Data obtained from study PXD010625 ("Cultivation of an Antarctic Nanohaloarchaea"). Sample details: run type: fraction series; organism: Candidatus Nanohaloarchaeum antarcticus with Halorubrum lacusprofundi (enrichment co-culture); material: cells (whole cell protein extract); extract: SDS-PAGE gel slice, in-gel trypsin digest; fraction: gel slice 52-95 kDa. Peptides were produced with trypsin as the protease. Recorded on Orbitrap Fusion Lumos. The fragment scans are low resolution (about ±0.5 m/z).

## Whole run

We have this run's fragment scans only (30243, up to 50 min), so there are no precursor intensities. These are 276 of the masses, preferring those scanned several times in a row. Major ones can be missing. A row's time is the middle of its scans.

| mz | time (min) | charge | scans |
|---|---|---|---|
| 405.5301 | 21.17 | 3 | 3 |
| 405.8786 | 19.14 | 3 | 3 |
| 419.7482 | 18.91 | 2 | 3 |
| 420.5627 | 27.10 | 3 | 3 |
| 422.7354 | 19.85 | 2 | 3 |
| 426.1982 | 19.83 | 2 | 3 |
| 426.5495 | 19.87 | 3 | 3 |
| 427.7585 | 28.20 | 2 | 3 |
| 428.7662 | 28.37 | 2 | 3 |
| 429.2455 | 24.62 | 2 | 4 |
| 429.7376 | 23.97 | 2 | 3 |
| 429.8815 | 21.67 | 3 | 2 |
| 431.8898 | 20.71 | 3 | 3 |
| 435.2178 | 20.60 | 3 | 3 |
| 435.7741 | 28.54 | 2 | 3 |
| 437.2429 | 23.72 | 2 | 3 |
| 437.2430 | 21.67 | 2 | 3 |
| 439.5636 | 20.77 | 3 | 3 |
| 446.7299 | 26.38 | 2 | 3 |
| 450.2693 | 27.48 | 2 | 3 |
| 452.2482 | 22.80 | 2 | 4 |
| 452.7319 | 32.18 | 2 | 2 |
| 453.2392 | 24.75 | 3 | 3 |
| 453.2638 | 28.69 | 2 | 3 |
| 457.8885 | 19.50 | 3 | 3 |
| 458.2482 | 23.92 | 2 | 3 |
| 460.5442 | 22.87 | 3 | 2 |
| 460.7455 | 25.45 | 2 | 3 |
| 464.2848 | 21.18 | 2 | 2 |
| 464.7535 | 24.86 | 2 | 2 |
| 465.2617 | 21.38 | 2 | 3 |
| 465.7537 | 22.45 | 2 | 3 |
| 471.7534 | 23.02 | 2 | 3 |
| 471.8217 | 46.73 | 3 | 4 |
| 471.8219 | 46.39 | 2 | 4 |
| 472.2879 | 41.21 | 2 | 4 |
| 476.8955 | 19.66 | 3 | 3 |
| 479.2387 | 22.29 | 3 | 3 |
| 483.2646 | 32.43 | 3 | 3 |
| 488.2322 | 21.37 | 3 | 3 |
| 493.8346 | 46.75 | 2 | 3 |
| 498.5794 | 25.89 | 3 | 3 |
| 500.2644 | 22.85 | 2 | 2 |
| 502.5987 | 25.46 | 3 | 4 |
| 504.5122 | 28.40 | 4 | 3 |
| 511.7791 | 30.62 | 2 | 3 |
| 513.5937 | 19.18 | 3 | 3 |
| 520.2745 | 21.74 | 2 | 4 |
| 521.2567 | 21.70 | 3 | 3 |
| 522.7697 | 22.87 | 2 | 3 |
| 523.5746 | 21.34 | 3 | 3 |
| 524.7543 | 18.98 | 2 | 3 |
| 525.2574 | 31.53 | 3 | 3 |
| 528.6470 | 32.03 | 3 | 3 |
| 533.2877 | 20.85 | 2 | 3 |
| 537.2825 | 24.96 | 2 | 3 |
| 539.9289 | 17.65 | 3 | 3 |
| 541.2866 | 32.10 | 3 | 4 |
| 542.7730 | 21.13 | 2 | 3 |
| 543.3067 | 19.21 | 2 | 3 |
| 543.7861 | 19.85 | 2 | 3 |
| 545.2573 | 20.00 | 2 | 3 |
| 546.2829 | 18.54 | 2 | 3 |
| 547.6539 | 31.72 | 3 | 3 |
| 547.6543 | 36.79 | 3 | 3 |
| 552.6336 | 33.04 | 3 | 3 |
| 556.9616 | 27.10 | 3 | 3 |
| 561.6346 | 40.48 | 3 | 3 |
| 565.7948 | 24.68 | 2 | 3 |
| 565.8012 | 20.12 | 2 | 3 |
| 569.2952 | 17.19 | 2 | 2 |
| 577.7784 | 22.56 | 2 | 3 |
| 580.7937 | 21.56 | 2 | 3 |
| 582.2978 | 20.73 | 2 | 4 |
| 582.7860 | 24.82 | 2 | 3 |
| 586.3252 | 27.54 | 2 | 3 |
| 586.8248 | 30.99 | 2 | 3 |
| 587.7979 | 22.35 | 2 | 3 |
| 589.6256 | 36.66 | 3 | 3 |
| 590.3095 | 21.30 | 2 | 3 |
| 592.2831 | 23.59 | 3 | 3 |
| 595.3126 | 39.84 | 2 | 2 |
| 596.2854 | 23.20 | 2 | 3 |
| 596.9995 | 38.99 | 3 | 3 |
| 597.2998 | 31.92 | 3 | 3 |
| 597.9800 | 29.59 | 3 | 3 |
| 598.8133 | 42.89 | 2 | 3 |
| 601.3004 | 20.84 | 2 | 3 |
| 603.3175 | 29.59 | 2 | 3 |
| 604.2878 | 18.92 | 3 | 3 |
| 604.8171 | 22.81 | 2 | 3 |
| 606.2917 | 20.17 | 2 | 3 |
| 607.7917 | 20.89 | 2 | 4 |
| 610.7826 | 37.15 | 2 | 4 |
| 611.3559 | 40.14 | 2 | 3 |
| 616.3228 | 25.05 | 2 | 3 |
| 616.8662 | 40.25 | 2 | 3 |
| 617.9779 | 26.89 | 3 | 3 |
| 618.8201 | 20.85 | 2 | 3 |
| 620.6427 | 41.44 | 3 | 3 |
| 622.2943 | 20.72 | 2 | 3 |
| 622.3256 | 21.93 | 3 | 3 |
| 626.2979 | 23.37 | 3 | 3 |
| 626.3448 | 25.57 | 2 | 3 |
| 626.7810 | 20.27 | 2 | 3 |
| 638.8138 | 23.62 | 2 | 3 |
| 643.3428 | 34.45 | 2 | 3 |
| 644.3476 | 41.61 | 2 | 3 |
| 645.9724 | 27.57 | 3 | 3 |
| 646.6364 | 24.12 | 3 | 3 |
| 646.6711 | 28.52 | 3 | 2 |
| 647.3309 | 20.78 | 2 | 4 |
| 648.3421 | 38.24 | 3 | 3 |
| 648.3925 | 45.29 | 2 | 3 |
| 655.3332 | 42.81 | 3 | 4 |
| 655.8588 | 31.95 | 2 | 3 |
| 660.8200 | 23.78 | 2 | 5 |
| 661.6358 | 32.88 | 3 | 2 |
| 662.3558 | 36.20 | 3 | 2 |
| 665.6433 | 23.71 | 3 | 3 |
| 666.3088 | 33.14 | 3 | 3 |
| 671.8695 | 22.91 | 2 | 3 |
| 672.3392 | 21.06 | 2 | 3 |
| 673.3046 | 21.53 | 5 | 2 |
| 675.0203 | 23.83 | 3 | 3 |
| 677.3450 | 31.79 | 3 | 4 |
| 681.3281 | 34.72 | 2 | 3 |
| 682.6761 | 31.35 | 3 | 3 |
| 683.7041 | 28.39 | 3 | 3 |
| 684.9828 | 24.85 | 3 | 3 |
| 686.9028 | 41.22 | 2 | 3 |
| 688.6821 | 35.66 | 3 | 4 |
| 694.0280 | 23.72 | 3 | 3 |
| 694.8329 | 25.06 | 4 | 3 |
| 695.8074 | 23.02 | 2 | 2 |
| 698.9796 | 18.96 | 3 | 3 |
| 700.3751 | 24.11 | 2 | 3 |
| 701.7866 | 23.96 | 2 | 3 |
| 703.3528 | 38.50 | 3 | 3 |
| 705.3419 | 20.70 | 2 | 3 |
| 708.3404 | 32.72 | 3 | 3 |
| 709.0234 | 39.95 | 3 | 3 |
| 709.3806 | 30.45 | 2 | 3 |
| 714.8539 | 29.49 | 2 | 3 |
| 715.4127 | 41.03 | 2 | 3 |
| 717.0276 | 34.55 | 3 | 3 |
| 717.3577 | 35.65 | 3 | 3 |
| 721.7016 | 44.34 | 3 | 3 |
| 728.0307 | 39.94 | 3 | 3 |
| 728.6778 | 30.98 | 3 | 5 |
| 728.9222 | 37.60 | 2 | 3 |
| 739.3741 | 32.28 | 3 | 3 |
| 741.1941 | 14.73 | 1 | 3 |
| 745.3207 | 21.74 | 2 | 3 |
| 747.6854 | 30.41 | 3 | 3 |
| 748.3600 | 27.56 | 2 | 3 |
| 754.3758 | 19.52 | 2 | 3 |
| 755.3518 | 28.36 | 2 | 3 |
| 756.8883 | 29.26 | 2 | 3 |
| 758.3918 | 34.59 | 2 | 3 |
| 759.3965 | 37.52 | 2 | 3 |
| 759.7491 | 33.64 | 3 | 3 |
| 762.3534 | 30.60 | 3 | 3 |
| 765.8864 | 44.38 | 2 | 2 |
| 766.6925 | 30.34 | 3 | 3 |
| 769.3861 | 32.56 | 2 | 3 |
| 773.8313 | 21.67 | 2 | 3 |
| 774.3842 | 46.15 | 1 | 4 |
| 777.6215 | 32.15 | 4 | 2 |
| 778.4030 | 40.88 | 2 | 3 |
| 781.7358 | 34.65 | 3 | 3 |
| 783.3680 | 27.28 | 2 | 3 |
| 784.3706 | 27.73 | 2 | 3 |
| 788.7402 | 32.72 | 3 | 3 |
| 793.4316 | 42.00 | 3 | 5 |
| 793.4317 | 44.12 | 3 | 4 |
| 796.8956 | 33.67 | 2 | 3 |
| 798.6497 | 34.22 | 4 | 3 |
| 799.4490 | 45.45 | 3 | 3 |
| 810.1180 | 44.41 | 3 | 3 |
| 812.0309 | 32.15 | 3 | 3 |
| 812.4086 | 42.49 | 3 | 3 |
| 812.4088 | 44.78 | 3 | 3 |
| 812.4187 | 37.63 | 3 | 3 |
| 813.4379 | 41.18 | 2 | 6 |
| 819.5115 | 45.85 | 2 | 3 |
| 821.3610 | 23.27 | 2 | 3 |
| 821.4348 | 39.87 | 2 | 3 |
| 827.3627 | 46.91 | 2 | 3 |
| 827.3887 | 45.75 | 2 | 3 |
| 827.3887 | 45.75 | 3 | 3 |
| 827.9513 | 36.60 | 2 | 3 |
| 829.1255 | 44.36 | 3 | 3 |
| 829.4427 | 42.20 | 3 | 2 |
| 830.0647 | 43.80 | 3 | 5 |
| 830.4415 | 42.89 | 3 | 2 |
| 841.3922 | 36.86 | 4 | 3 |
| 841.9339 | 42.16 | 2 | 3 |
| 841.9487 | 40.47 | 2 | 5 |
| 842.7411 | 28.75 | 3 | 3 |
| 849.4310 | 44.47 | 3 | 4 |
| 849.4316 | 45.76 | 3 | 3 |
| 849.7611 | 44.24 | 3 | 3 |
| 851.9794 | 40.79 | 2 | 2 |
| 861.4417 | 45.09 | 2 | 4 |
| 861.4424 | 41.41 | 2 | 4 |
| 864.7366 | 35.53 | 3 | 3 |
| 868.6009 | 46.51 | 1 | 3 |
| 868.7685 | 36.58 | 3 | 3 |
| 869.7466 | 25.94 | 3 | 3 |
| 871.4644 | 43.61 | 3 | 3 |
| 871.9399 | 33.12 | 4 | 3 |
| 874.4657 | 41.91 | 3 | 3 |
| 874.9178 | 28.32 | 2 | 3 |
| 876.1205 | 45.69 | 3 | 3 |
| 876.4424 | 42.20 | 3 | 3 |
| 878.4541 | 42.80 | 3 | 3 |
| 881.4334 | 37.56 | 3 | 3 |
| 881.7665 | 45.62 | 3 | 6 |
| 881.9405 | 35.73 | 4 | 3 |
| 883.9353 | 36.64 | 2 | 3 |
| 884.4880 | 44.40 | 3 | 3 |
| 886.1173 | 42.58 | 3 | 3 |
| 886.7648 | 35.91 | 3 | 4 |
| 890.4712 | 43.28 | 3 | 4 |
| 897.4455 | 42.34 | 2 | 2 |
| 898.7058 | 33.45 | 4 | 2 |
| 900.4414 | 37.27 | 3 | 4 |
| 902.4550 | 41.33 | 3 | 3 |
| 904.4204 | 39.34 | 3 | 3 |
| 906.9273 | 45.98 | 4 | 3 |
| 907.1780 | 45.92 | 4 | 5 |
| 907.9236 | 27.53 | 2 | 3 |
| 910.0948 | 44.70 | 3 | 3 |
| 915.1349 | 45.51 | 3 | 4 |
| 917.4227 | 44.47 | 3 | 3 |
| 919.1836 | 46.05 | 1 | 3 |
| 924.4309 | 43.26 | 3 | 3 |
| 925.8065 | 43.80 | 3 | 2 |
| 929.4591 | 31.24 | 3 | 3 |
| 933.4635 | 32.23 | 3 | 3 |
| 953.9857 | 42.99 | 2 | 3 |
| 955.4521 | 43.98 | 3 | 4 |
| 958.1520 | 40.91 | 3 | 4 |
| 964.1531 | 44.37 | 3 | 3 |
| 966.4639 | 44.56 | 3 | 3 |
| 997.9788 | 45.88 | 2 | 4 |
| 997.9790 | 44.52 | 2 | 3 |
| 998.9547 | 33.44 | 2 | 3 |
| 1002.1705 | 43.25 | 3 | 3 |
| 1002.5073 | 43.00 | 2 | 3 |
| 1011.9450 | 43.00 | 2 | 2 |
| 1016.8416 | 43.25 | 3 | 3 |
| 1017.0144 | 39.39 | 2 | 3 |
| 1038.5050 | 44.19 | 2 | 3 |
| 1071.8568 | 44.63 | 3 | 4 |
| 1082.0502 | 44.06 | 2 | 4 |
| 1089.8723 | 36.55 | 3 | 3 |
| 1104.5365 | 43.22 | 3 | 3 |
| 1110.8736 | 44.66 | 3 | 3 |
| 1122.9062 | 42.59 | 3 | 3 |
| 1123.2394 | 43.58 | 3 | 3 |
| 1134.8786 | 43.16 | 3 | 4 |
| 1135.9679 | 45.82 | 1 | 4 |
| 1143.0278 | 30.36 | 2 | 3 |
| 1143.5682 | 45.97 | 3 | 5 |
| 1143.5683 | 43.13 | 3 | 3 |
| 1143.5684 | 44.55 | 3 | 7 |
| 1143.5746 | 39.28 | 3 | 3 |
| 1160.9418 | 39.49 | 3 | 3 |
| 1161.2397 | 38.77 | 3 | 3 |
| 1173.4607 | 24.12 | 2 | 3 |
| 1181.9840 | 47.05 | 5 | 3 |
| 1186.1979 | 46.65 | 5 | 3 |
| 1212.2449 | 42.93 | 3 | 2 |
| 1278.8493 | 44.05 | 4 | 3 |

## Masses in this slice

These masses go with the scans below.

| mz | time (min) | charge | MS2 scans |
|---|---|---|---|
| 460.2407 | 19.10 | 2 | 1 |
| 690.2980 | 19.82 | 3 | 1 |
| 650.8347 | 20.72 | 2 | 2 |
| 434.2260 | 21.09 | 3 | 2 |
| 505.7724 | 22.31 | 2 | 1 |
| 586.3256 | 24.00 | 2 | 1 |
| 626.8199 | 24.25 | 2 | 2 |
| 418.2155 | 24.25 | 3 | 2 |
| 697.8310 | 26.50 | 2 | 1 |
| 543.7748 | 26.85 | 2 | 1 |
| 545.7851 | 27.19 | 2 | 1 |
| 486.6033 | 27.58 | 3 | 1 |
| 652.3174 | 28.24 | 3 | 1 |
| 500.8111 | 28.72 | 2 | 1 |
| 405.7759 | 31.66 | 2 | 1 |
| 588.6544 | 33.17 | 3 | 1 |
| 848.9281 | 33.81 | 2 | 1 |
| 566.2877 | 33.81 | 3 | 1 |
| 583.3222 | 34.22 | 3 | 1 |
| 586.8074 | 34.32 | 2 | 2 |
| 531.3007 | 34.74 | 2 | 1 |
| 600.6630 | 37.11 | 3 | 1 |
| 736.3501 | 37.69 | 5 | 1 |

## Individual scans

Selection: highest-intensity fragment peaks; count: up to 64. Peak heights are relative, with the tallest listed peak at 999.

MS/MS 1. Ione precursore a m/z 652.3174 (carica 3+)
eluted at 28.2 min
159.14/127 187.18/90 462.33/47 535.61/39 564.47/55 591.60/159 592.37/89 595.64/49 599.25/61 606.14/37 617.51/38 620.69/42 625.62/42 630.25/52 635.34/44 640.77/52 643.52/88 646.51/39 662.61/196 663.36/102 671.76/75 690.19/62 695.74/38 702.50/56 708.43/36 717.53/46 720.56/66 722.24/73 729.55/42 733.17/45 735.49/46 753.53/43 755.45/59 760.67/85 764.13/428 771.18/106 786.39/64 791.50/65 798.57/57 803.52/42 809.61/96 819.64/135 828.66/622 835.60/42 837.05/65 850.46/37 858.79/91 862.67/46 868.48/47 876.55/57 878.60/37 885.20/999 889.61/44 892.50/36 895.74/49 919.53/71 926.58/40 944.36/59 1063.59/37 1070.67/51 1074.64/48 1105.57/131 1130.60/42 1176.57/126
Peak labels: y15++ (885.20); y14++ (828.66); y13++ (764.13); y6 (662.61); y5 (591.60); y14-H2O++ (819.64); b2 (187.18); b7 (760.67); y12++ (720.56); y8 (926.58)
Peptide: SVIESDERLTYAEAESR
Match probability: 0.99

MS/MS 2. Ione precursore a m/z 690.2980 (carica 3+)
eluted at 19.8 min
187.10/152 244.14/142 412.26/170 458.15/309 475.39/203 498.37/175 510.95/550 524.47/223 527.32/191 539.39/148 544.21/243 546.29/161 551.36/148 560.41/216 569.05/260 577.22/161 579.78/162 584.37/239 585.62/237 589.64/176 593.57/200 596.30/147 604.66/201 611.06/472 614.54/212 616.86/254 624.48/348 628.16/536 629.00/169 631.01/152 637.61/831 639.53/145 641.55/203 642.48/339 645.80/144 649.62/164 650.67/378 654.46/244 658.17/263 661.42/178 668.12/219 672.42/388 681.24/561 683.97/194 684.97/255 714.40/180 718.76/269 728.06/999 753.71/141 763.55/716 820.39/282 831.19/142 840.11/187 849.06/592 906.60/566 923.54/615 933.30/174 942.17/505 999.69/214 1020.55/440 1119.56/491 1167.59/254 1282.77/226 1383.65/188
Peak labels: y14++ (728.06); y15++ (763.55); y17++ (849.06); y18++ (906.60); y19++ (942.17); y16++ (820.39); y11 (1167.59); b6 (544.21); y11++ (584.37); y20++ (999.69); y18+++ (604.66); y9++ or b6-NH3 (527.32); y13 (1383.65); y17-H2O++ (840.11); y6 (714.40); y4 (498.37); b5-H2O (412.26); b2 (187.10)
Peptide: ADADGNAATDGGDSHSEHITK
Match probability: 0.99

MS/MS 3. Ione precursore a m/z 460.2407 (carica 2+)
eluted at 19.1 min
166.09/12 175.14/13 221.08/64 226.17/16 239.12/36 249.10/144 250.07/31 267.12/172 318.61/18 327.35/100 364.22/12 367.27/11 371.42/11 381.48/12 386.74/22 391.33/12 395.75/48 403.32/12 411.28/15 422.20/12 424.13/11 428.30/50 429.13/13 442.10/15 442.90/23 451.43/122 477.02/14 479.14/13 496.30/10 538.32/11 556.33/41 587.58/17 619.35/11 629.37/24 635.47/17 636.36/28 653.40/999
Peak labels: y6 (653.40); b2 (267.12); b2-H2O (249.10); p-H2O++ (451.43); y6++ (327.35); y4 (428.30); y7++ (395.75); y5 (556.33); a2 (239.12); y6-NH3 (636.36); b6-NH3 (629.37); y4 M+1 (429.13)
Peptide: EHPQGPVR
Match probability: 0.99

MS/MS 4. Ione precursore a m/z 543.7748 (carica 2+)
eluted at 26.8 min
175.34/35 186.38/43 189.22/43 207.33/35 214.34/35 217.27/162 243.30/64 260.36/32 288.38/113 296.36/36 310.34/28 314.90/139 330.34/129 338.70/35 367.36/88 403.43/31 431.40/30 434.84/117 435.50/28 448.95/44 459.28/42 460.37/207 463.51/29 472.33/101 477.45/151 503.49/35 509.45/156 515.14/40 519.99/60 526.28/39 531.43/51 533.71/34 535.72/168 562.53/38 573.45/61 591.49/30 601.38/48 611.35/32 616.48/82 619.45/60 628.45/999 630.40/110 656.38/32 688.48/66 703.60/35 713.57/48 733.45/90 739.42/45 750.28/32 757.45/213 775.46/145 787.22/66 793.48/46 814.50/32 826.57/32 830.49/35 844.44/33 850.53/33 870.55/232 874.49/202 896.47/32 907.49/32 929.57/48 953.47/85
Peak labels: y6 (628.45); y8 (870.55); y7 (757.45); p-NH3++ (535.72); b2 (217.27); y6++ (314.90); b3 (330.34); y2 (288.38); y5 (531.43); y7-H2O (739.42); a2 (189.22); b4 (459.28); y1 (175.34); y6-NH3 (611.35); y3 (403.43); a4 (431.40)
Peptide: SELEPGADLR
Match probability: 0.99

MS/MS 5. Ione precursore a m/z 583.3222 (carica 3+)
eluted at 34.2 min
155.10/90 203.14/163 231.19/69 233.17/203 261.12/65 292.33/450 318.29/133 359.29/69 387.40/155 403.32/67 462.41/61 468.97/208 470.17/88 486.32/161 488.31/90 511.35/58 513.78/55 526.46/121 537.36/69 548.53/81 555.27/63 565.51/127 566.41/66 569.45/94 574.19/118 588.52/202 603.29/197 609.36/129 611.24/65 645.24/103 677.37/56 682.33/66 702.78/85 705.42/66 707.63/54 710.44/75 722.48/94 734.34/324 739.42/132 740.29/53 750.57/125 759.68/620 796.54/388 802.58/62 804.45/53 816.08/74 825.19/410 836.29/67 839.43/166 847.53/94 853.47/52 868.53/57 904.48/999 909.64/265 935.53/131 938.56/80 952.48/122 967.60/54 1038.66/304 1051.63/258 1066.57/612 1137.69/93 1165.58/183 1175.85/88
Peak labels: y14++ (759.68); b10 (1066.57); y5++ (292.33); y15++ (825.19); y8 (796.54); y10 (1038.66); y9 (909.64); y13+++ (468.97); y11++ (588.52); b11 (1165.58); b7 (839.43); a2 (203.14); y4 (486.32); y3 (387.40); y7 (739.42); y5-H2O (565.51); y14-H2O++ (750.57); b8 (952.48); y12++ (645.24); y7-NH3 or b14-NH3++ (722.48); y11 (1175.85); y13++ (702.78); b6 (710.44); y15-H2O++ (816.08); b2 (231.19); b5-H2O (555.27); y7 M+1 (740.29)
Peptide: VMNDLHEIGGVPVVLR
Match probability: 0.99

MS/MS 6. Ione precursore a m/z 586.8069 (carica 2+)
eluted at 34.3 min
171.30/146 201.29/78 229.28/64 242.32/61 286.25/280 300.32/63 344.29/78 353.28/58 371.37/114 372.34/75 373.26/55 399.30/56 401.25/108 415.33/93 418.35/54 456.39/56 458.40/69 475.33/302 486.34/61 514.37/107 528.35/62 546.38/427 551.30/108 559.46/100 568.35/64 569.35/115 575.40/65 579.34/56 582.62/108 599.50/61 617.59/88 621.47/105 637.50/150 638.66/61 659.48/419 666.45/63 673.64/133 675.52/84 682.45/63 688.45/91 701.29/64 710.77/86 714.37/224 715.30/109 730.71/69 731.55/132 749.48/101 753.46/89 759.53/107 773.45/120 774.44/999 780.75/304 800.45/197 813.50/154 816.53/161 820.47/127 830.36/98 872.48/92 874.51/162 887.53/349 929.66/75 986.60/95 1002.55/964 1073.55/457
Peak labels: y7 (774.44); y9 (1002.55); y10 (1073.55); y5 (546.38); y6 (659.48); y8 (887.53); y4 (475.33); b3 (286.25); b2 (171.30); a4 (371.37); y3-NH3 (401.25); b5 (514.37); y4-NH3 (458.40); a5 (486.34); a6 (599.50); b4 (399.30); y3 (418.35)
Peptide: VADIDLAGWGR
Match probability: 0.99

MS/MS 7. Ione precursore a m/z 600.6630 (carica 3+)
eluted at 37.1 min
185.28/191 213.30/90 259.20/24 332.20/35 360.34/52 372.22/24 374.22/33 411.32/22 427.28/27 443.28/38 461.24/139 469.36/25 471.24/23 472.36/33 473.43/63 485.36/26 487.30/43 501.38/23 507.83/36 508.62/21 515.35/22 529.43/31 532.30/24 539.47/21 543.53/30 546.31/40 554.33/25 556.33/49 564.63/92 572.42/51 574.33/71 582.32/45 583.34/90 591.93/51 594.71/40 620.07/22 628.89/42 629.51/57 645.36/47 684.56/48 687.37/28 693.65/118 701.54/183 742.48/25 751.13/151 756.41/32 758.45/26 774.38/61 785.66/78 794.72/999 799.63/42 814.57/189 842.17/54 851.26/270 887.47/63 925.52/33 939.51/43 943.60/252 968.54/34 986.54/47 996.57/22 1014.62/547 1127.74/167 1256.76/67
Peak labels: y14++ (794.72); y9 (1014.62); y15++ (851.26); y8 (943.60); a2 (185.28); y7 (814.57); y6 (701.54); y10 (1127.74); y13++ (751.13); y12++ (693.65); y10++ (564.63); b2 (213.30); y11 (1256.76); y4 (473.43); y3 (360.34); b9 (986.54); a6 (645.36); y11++ (628.89); y9++ (507.83); b9-H2O (968.54); y8++ (472.36); a7 (758.45)
Peptide: VLSDEEIAELVELGKR
Match probability: 0.99

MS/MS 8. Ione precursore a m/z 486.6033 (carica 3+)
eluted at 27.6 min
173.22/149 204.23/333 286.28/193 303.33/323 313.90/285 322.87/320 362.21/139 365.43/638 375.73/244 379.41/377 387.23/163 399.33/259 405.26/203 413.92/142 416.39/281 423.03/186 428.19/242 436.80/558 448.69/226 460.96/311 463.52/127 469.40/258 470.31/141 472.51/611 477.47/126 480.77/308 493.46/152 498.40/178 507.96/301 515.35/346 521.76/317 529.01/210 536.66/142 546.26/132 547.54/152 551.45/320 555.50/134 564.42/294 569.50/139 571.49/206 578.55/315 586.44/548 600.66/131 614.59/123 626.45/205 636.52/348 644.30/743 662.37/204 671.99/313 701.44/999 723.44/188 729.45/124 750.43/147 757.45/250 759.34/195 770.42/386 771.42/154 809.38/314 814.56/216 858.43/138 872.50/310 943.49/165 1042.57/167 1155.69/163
Peak labels: y7 (701.44); b5 (644.30); y9++ (472.51); b7++ (436.80); y6 (586.44); b6++ (379.41); b4 (515.35); y2 (204.23); y3 (303.33); b5++ (322.87); b9++ (521.76); b10++ (578.55); y12++ (671.99); b7 (872.50); p-H2O+++ (480.77); y4 (416.39); y5-H2O (469.40); b6 (757.45); y8 (814.56); b5-H2O (626.45); y3-NH3 (286.28); b4-NH3 (498.40); b9 (1042.57); b10 (1155.69); b3 (387.23); y10++ (536.66); b10-H2O++ or y6-NH3 (569.50); y9-H2O++ (463.52); b8-H2O++ (477.47)
Peptide: DRDKEIDVALVGK
Match probability: 0.99

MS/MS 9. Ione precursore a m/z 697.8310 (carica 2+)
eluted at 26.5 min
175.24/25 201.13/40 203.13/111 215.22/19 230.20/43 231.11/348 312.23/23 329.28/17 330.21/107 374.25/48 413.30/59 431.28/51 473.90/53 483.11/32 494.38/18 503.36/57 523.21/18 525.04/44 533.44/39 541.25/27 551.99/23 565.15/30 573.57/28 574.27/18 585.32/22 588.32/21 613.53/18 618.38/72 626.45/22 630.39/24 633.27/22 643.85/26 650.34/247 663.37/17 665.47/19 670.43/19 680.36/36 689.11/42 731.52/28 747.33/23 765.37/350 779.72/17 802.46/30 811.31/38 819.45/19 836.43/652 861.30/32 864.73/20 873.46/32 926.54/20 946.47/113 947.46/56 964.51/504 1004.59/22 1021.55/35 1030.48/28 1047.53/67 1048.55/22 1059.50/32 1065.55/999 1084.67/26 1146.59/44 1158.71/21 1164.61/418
Peak labels: y9 (1065.55); y7 (836.43); y8 (964.51); y10 (1164.61); y6 (765.37); b2 (231.11); y5 (650.34); y8-H2O (946.47); a2 (203.13); b3 (330.21); y9-H2O (1047.53); b4-H2O (413.30); y4 (503.36); b4 (431.28); y3 (374.25); y10-H2O (1146.59); y9++ (533.44); b9 (1021.55); b5-H2O (541.25); y1 (175.24); b6 (630.39); y6-H2O (747.33); b3-H2O (312.23); y5-NH3 (633.27); y7-NH3 (819.45)
Peptide: TEVTQADFEQAR
Match probability: 0.99

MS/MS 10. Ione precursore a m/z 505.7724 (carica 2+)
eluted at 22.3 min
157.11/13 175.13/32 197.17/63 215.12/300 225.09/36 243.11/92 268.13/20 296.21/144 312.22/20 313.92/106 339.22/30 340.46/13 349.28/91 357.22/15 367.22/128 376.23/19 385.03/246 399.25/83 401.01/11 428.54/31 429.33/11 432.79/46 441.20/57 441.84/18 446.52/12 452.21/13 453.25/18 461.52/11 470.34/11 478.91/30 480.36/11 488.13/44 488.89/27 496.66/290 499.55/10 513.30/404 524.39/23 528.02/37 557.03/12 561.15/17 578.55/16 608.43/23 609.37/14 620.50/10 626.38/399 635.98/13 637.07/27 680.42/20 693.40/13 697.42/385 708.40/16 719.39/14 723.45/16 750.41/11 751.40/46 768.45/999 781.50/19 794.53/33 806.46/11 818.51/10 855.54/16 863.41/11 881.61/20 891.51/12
Peak labels: y7 (768.45); y4 (513.30); y5 (626.38); y6 (697.42); a2 (215.12); p-H2O++ (496.66); y7++ (385.03); b3-H2O (296.21); b4-H2O (367.22); y5++ (313.92); b2 (243.11); y6++ (349.28); y3 (399.25); y8++ (441.20); y7-NH3 (751.40); b2-H2O (225.09); y1 (175.13); y5-H2O (608.43); y2 (312.22); y6-NH3 (680.42)
Peptide: EIAAINSHR
Match probability: 0.99

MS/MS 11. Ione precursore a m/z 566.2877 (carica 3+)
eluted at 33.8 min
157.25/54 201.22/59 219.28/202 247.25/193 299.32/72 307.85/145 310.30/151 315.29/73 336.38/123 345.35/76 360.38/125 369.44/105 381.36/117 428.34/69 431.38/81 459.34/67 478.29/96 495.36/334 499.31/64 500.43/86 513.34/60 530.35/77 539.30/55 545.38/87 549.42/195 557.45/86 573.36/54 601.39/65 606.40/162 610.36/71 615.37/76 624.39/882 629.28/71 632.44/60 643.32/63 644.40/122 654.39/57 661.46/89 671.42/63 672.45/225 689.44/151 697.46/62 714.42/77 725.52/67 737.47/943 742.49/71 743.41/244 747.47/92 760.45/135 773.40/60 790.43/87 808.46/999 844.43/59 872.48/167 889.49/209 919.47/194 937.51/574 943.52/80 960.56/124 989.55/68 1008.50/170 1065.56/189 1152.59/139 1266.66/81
Peak labels: y7 (808.46); y6 (737.47); y5 (624.39); y8 (937.51); y4 (495.36); b8-NH3 (743.41); b7-NH3 (672.45); b9 (889.49); a2 (219.28); b2 (247.25); y10 (1065.56); y9 (1008.50); b9-NH3 (872.48); y5-H2O (606.40); b7 (689.44); y2 (310.30); y11 (1152.59); b8 (760.45); b3 (360.38); b10 (960.56); y3 (381.36); y6++ (369.44); y4-NH3 (478.29); a7 (661.46); y15-H2O++ or y7-H2O (790.43); b5 (545.38); b4 (431.38); y12 (1266.66); b10-NH3 (943.52); b6-NH3 (615.37); b8-H2O (742.49); b7-H2O (671.42); b6 (632.44)
Peptide: VFLANSGAEALENAYK
Match probability: 0.99

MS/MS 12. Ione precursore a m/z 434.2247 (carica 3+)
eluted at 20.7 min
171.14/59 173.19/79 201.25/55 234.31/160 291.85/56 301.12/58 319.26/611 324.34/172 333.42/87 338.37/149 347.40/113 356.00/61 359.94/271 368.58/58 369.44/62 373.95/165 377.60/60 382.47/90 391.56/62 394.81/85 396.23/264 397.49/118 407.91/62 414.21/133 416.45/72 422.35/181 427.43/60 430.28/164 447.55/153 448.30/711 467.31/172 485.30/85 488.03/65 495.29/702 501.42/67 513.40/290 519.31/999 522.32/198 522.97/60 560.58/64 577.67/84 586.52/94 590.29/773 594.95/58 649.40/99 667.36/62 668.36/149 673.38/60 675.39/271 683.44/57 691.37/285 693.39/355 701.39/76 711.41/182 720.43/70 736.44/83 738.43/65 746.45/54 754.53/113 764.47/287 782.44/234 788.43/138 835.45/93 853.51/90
Peak labels: y5 (519.31); y6 (590.29); y4 (448.30); b4-H2O (495.29); y3 (319.26); b6-H2O (693.39); b4 or y10-H2O++ (513.40); b7-H2O (764.47); y7 (691.37); b3-H2O (396.23); b7 (782.44); y10++ (522.32); b6 (711.41); y4-H2O (430.28); y8 (788.43); b3 (414.21); b6-H2O++ (347.40); y11++ (586.52); b8-H2O (835.45); b8 (853.51); a4 (485.30); y8++ (394.81); y7-H2O (673.38); b8++ (427.43); y3-H2O (301.12)
Peptide: EQRVPTAAEGSR
Match probability: 0.99

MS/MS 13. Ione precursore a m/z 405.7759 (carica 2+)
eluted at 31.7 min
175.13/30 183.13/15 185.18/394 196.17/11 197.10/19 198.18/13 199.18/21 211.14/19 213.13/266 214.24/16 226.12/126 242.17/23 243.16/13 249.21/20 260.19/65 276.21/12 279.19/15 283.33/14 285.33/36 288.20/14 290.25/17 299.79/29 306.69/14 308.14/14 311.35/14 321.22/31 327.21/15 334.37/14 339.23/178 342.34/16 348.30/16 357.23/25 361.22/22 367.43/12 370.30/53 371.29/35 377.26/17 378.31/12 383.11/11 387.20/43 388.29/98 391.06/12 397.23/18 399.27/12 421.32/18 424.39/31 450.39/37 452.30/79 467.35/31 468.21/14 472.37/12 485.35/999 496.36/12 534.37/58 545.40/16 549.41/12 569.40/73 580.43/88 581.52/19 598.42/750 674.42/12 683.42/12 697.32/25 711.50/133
Peak labels: y4 (485.35); y5 (598.42); a2 (185.18); b2 (213.13); y6 (711.50); y3 (388.29); y5-H2O (580.43); y2 (260.19); b5-NH3 (534.37); y3-H2O (370.30); y4-H2O (467.35); y5++ (299.79); y2-H2O (242.17); y5-H2O M+1 (581.52)
Peptide: VIIPQLK
Match probability: 0.90

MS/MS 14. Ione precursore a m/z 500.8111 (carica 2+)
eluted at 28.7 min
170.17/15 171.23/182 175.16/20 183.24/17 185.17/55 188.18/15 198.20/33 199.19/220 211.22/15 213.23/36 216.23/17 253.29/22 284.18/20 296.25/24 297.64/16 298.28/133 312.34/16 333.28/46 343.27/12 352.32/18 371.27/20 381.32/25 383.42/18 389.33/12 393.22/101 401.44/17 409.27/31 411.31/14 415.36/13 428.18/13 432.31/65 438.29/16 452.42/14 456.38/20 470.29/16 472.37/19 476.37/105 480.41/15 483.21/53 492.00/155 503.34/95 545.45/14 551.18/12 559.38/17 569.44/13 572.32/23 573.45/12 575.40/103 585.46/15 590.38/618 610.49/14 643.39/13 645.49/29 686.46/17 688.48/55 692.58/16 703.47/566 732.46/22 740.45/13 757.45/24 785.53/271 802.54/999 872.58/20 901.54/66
Peak labels: y8 (802.54); y6 (590.38); y7 (703.47); y8-NH3 (785.53); b2 (199.19); a2 (171.23); p-H2O++ (492.00); b3 (298.28); y5 (503.34); y9 (901.54); y4 (432.31); y3 (333.28); y6-H2O (572.32); y1 (175.16)
Peptide: VVVISAVGTR
Match probability: 0.99

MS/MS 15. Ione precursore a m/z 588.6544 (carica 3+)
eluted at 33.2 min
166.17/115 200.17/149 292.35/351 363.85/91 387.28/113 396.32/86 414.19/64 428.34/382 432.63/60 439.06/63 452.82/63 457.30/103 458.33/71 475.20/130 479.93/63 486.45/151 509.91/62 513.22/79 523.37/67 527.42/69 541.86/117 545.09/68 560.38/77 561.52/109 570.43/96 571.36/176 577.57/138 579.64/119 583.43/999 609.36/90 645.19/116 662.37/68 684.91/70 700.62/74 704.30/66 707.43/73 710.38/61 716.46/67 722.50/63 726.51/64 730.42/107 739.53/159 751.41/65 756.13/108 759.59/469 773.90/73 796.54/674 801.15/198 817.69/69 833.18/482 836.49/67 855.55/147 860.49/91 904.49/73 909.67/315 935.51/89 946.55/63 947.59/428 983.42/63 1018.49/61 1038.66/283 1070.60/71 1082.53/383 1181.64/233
Against scan 5, the neutral mass is about 16.00 Da heavier. The peaks in common include scan 5's y4, y5++, y7, y8, y9, y10, y12++ and y14++. Moved by the same mass, divided by the ion's charge: that scan's b6 to 726.51, b7 to 855.55, b10 to 1082.53, b11 to 1181.64, y15++ to 833.18.
Peak labels: y5 (583.43); y8 (796.54); y15++ (833.18); y14++ (759.59); b10 (1082.53); b7++ (428.34); y5++ (292.35); y9 (909.67); y10 (1038.66); b11 (1181.64); b5-H2O (571.36); y7 (739.53); y4 (486.45); b7 (855.55); b10++ (541.86); y12++ (645.19); y3 (387.28); b6++ (363.85); b9++ (513.22); b6 (726.51); y7-NH3 (722.50)
Peptide: VM[Oxidation]NDLHEIGGVPVVLR
Match probability: 0.99

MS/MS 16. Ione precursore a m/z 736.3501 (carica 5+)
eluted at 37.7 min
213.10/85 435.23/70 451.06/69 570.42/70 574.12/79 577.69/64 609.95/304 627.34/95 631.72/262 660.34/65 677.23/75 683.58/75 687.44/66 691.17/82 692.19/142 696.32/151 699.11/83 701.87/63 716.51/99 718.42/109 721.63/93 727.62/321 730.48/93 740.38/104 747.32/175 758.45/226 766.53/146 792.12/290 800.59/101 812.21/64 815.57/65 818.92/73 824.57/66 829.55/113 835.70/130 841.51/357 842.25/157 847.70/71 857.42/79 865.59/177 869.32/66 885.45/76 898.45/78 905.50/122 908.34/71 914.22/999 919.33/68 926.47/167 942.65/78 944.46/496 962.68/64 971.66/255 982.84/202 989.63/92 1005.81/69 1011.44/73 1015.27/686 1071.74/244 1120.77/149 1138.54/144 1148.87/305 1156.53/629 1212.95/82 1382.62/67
Peak labels: y15++ (914.22); y17++ (1015.27); b9 (1156.53); b7 (944.46); y22+++ (841.51); y12++ (727.62); y20++ or b20++ (1148.87); y15+++ (609.95); y13++ (792.12); y16++ (971.66); y18++ (1071.74); b6 (758.45); y14++ (865.59); y19+++ (747.32); b16++ or b7-H2O (926.47); b9-H2O (1138.54); y11++ or b11++ (692.19); b6-H2O (740.38); b10++ (627.34); y21++ (1212.95); y7 (885.45); y17+++ (677.23); y3 (435.23); b15++ (869.32); y16-H2O++ (962.68)
Peptide: ELDRDEWPDPEGPLSDPFEAIDRLPESHPYR
Match probability: 0.99

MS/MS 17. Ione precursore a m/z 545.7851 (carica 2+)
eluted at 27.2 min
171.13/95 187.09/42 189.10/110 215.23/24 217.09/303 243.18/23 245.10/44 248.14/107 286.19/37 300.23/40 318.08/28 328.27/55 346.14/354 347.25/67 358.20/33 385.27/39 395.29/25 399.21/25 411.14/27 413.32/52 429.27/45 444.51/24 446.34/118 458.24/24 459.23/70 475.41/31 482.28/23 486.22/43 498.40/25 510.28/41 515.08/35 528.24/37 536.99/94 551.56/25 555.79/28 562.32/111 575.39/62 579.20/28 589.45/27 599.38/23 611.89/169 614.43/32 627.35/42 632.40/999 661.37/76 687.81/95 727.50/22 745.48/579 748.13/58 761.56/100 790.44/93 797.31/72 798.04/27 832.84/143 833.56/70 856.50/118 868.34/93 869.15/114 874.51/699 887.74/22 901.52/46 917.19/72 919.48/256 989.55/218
Peak labels: y6 (632.40); y8 (874.51); y7 (745.48); b3 (346.14); b2 (217.09); y9 (989.55); y8-H2O (856.50); y4 (446.34); a2 (189.10); y2 (248.14); p-H2O++ (536.99); b4 (459.23); y3 (347.25); y5 (575.39); b3-H2O (328.27); b6-H2O (627.35); y6-H2O (614.43); a3 (318.08); y7-H2O (727.50)
Peptide: TDELGEVVTK
Match probability: 0.99

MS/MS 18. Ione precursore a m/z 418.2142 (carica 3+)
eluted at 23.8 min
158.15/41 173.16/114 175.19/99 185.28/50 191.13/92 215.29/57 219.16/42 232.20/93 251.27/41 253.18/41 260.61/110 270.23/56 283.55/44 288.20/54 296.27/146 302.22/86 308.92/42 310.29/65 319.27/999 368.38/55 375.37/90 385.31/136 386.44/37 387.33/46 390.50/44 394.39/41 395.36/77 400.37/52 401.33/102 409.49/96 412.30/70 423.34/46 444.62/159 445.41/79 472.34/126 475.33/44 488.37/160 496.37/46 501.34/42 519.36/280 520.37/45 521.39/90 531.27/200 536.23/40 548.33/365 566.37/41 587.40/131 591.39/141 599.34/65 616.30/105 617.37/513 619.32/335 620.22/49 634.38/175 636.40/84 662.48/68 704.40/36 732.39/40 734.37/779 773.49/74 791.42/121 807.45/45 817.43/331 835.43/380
Peak labels: y3 (319.27); b6 (734.37); y6-NH3 (617.37); b7 (835.43); b4 (548.33); b5 (619.32); b7-H2O (817.43); y5 (519.36); y6 (634.38); b3 (385.31); y5++ (260.61); y4-NH3 (401.33); y1 (175.19); b7-H2O++ (409.49); y2 (232.20); y3-NH3 (302.22); b5++ (310.29); b2 (270.23); y4-H2O (400.37); b5 M+1 (620.22); y5-H2O (501.34); y1-NH3 (158.15); b2-NH3 (253.18); b3 M+1 (386.44)
Peptide: LRDYADTVSGR
Match probability: 0.99

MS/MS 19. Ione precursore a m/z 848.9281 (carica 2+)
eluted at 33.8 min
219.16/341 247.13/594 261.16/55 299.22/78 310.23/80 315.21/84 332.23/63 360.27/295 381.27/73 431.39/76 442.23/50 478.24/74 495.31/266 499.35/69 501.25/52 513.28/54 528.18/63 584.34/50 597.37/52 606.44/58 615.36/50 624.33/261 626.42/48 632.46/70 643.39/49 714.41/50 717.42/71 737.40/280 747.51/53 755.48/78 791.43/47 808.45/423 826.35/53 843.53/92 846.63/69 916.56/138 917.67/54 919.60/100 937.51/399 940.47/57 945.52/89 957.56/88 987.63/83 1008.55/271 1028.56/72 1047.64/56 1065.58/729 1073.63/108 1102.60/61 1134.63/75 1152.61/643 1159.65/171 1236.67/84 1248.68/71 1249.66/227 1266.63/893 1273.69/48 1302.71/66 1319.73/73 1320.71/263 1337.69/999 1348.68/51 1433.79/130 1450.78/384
Same neutral mass as scan 11, in a different charge state and at about the same time. The peaks in common include scan 11's y5, y6, y7, y8, y9, y10, y11 and y12.
Peak labels: y13 (1337.69); y12 (1266.63); y10 (1065.58); y11 (1152.61); b2 (247.13); y7 (808.45); y8 (937.51); y14 (1450.78); a2 (219.16); b3 (360.27); y6 (737.40); y9 (1008.55); y4 (495.31); y13-NH3 (1320.71); y5 (624.33); y12-NH3 (1249.66); y14-NH3 (1433.79); b11 (1073.63); y2 (310.23); b4 (431.39); y11-H2O (1134.63); y4-NH3 (478.24); y3 (381.27); y13-H2O (1319.73); y12-H2O (1248.68); b6 (632.46); a3 (332.23); b5-NH3 (528.18); y5-H2O (606.44); y10-H2O (1047.64); b6-NH3 (615.36); y7-NH3 (791.43)
Peptide: VFLANSGAEALENAYK
Match probability: 0.99

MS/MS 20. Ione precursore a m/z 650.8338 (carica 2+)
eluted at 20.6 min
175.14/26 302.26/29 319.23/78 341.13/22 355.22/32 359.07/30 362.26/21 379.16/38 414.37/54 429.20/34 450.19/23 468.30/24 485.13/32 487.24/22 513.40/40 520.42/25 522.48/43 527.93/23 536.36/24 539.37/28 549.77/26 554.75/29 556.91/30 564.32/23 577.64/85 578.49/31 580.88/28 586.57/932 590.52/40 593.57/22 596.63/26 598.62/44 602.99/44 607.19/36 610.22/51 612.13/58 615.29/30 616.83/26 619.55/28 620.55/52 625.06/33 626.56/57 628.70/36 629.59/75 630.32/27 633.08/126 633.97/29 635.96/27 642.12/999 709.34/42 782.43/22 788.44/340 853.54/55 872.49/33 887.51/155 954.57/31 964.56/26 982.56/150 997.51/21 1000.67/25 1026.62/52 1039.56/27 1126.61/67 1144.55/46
Same neutral mass as scan 12, in a different charge state and at about the same time. The peaks in common include scan 12's b3, b7, b8, y3, y8 and y11++.
Peak labels: p-H2O++ (642.12); y11++ (586.57); y8 (788.44); y9 (887.51); b9 (982.56); y11-H2O++ (577.64); y3 (319.23); b11 (1126.61); b8 (853.54); b3 (414.37); y10-NH3 (1026.62); b4 (513.40); a9 (954.57); y3-NH3 (302.26); b10 (1039.56); y1 (175.14); b9-H2O (964.56); b7 (782.43)
Peptide: EQRVPTAAEGSR
Match probability: 0.99

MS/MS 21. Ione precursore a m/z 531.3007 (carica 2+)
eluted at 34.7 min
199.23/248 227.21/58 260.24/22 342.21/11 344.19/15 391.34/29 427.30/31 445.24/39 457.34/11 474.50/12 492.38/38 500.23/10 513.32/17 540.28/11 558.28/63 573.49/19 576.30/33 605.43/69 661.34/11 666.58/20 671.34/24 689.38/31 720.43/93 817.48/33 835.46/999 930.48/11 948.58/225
Peak labels: y7 (835.46); a2 (199.23); y8 (948.58); y6 (720.43); y5 (605.43); b2 (227.21); y4 (492.38); y7-H2O (817.48); y3 (391.34); b6 (671.34); y2 (260.24); b3 (342.21); b4 (457.34)
Peptide: LIDDLTMLK
Match probability: 0.99

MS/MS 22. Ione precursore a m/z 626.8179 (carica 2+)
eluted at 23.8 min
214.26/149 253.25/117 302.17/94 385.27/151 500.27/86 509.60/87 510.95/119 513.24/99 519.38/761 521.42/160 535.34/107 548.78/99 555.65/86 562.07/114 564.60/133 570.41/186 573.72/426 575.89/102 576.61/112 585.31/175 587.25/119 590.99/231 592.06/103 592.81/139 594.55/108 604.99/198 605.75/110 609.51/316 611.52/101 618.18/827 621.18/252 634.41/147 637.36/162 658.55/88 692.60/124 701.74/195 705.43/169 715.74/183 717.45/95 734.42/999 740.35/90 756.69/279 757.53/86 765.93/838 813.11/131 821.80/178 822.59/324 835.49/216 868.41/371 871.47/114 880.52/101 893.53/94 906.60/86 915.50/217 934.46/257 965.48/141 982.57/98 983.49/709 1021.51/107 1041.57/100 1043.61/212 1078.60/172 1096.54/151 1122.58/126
Same neutral mass as scan 18, at another charge and at about the same time. The peaks in common include that scan's b3, b6, b7, y5 and y6.
Peak labels: b6 (734.42); p-H2O++ (618.18); y5 (519.38); y9 (983.49); y8 (868.41); b8 (934.46); b7 (835.49); y10++ (570.41); b10 (1078.60); y7 (705.43); b3 (385.27); y2-H2O (214.26); y6 (634.41); y9-H2O (965.48); y10-NH3 (1122.58); b2-NH3 (253.25); b9 (1021.51); b6-NH3 (717.45); y3-NH3 (302.17)
Peptide: LRDYADTVSGR
Match probability: 0.99

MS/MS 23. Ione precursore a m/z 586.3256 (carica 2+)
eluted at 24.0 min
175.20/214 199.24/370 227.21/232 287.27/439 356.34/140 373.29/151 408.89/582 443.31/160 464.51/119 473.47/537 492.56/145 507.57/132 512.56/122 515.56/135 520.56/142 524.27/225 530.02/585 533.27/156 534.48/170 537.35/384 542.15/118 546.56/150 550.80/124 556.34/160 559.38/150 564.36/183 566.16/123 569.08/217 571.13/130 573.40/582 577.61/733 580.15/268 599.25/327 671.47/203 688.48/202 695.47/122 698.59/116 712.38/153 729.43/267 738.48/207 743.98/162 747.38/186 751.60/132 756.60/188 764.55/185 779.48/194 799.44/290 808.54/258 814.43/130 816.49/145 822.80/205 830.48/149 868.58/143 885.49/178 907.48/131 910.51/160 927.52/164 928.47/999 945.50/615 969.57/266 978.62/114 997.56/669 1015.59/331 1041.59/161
Peak labels: y7-NH3 (928.47); p-H2O++ (577.61); b8 (997.56); y7 (945.50); y8++ (530.02); y6++ (408.89); y4 (573.40); y7++ (473.47); y4++ (287.27); a2 (199.24); b5 (599.25); y6-NH3 (799.44); a8 (969.57); b2 (227.21); y1 (175.20); y5 (688.48); y7-H2O (927.52); y8-NH3 (1041.59); y4-NH3 (556.34); b6 (712.38); y6 (816.49); b7 (868.58); b3 (356.34); b6-NH3 (695.47)
Peptide: LIEQDIRER
Match probability: 0.99

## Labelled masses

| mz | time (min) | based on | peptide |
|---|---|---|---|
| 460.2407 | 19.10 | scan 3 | EHPQGPVR |
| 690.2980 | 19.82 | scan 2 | ADADGNAATDGGDSHSEHITK |
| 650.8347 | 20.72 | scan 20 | EQRVPTAAEGSR |
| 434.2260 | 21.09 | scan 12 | EQRVPTAAEGSR |
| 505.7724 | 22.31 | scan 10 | EIAAINSHR |
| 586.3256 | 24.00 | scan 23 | LIEQDIRER |
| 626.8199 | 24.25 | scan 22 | LRDYADTVSGR |
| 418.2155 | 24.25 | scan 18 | LRDYADTVSGR |
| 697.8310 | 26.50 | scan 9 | TEVTQADFEQAR |
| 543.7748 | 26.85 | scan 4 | SELEPGADLR |
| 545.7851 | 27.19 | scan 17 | TDELGEVVTK |
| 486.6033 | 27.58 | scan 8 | DRDKEIDVALVGK |
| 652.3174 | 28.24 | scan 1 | SVIESDERLTYAEAESR |
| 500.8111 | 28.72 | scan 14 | VVVISAVGTR |
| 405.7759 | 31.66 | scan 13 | VIIPQLK |
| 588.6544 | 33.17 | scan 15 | VM[Oxidation]NDLHEIGGVPVVLR |
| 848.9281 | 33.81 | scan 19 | VFLANSGAEALENAYK |
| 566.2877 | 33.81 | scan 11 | VFLANSGAEALENAYK |
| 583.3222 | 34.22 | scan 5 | VMNDLHEIGGVPVVLR |
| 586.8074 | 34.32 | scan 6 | VADIDLAGWGR |
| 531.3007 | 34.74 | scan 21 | LIDDLTMLK |
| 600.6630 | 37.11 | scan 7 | VLSDEEIAELVELGKR |
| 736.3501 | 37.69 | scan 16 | ELDRDEWPDPEGPLSDPFEAIDRLPESHPYR |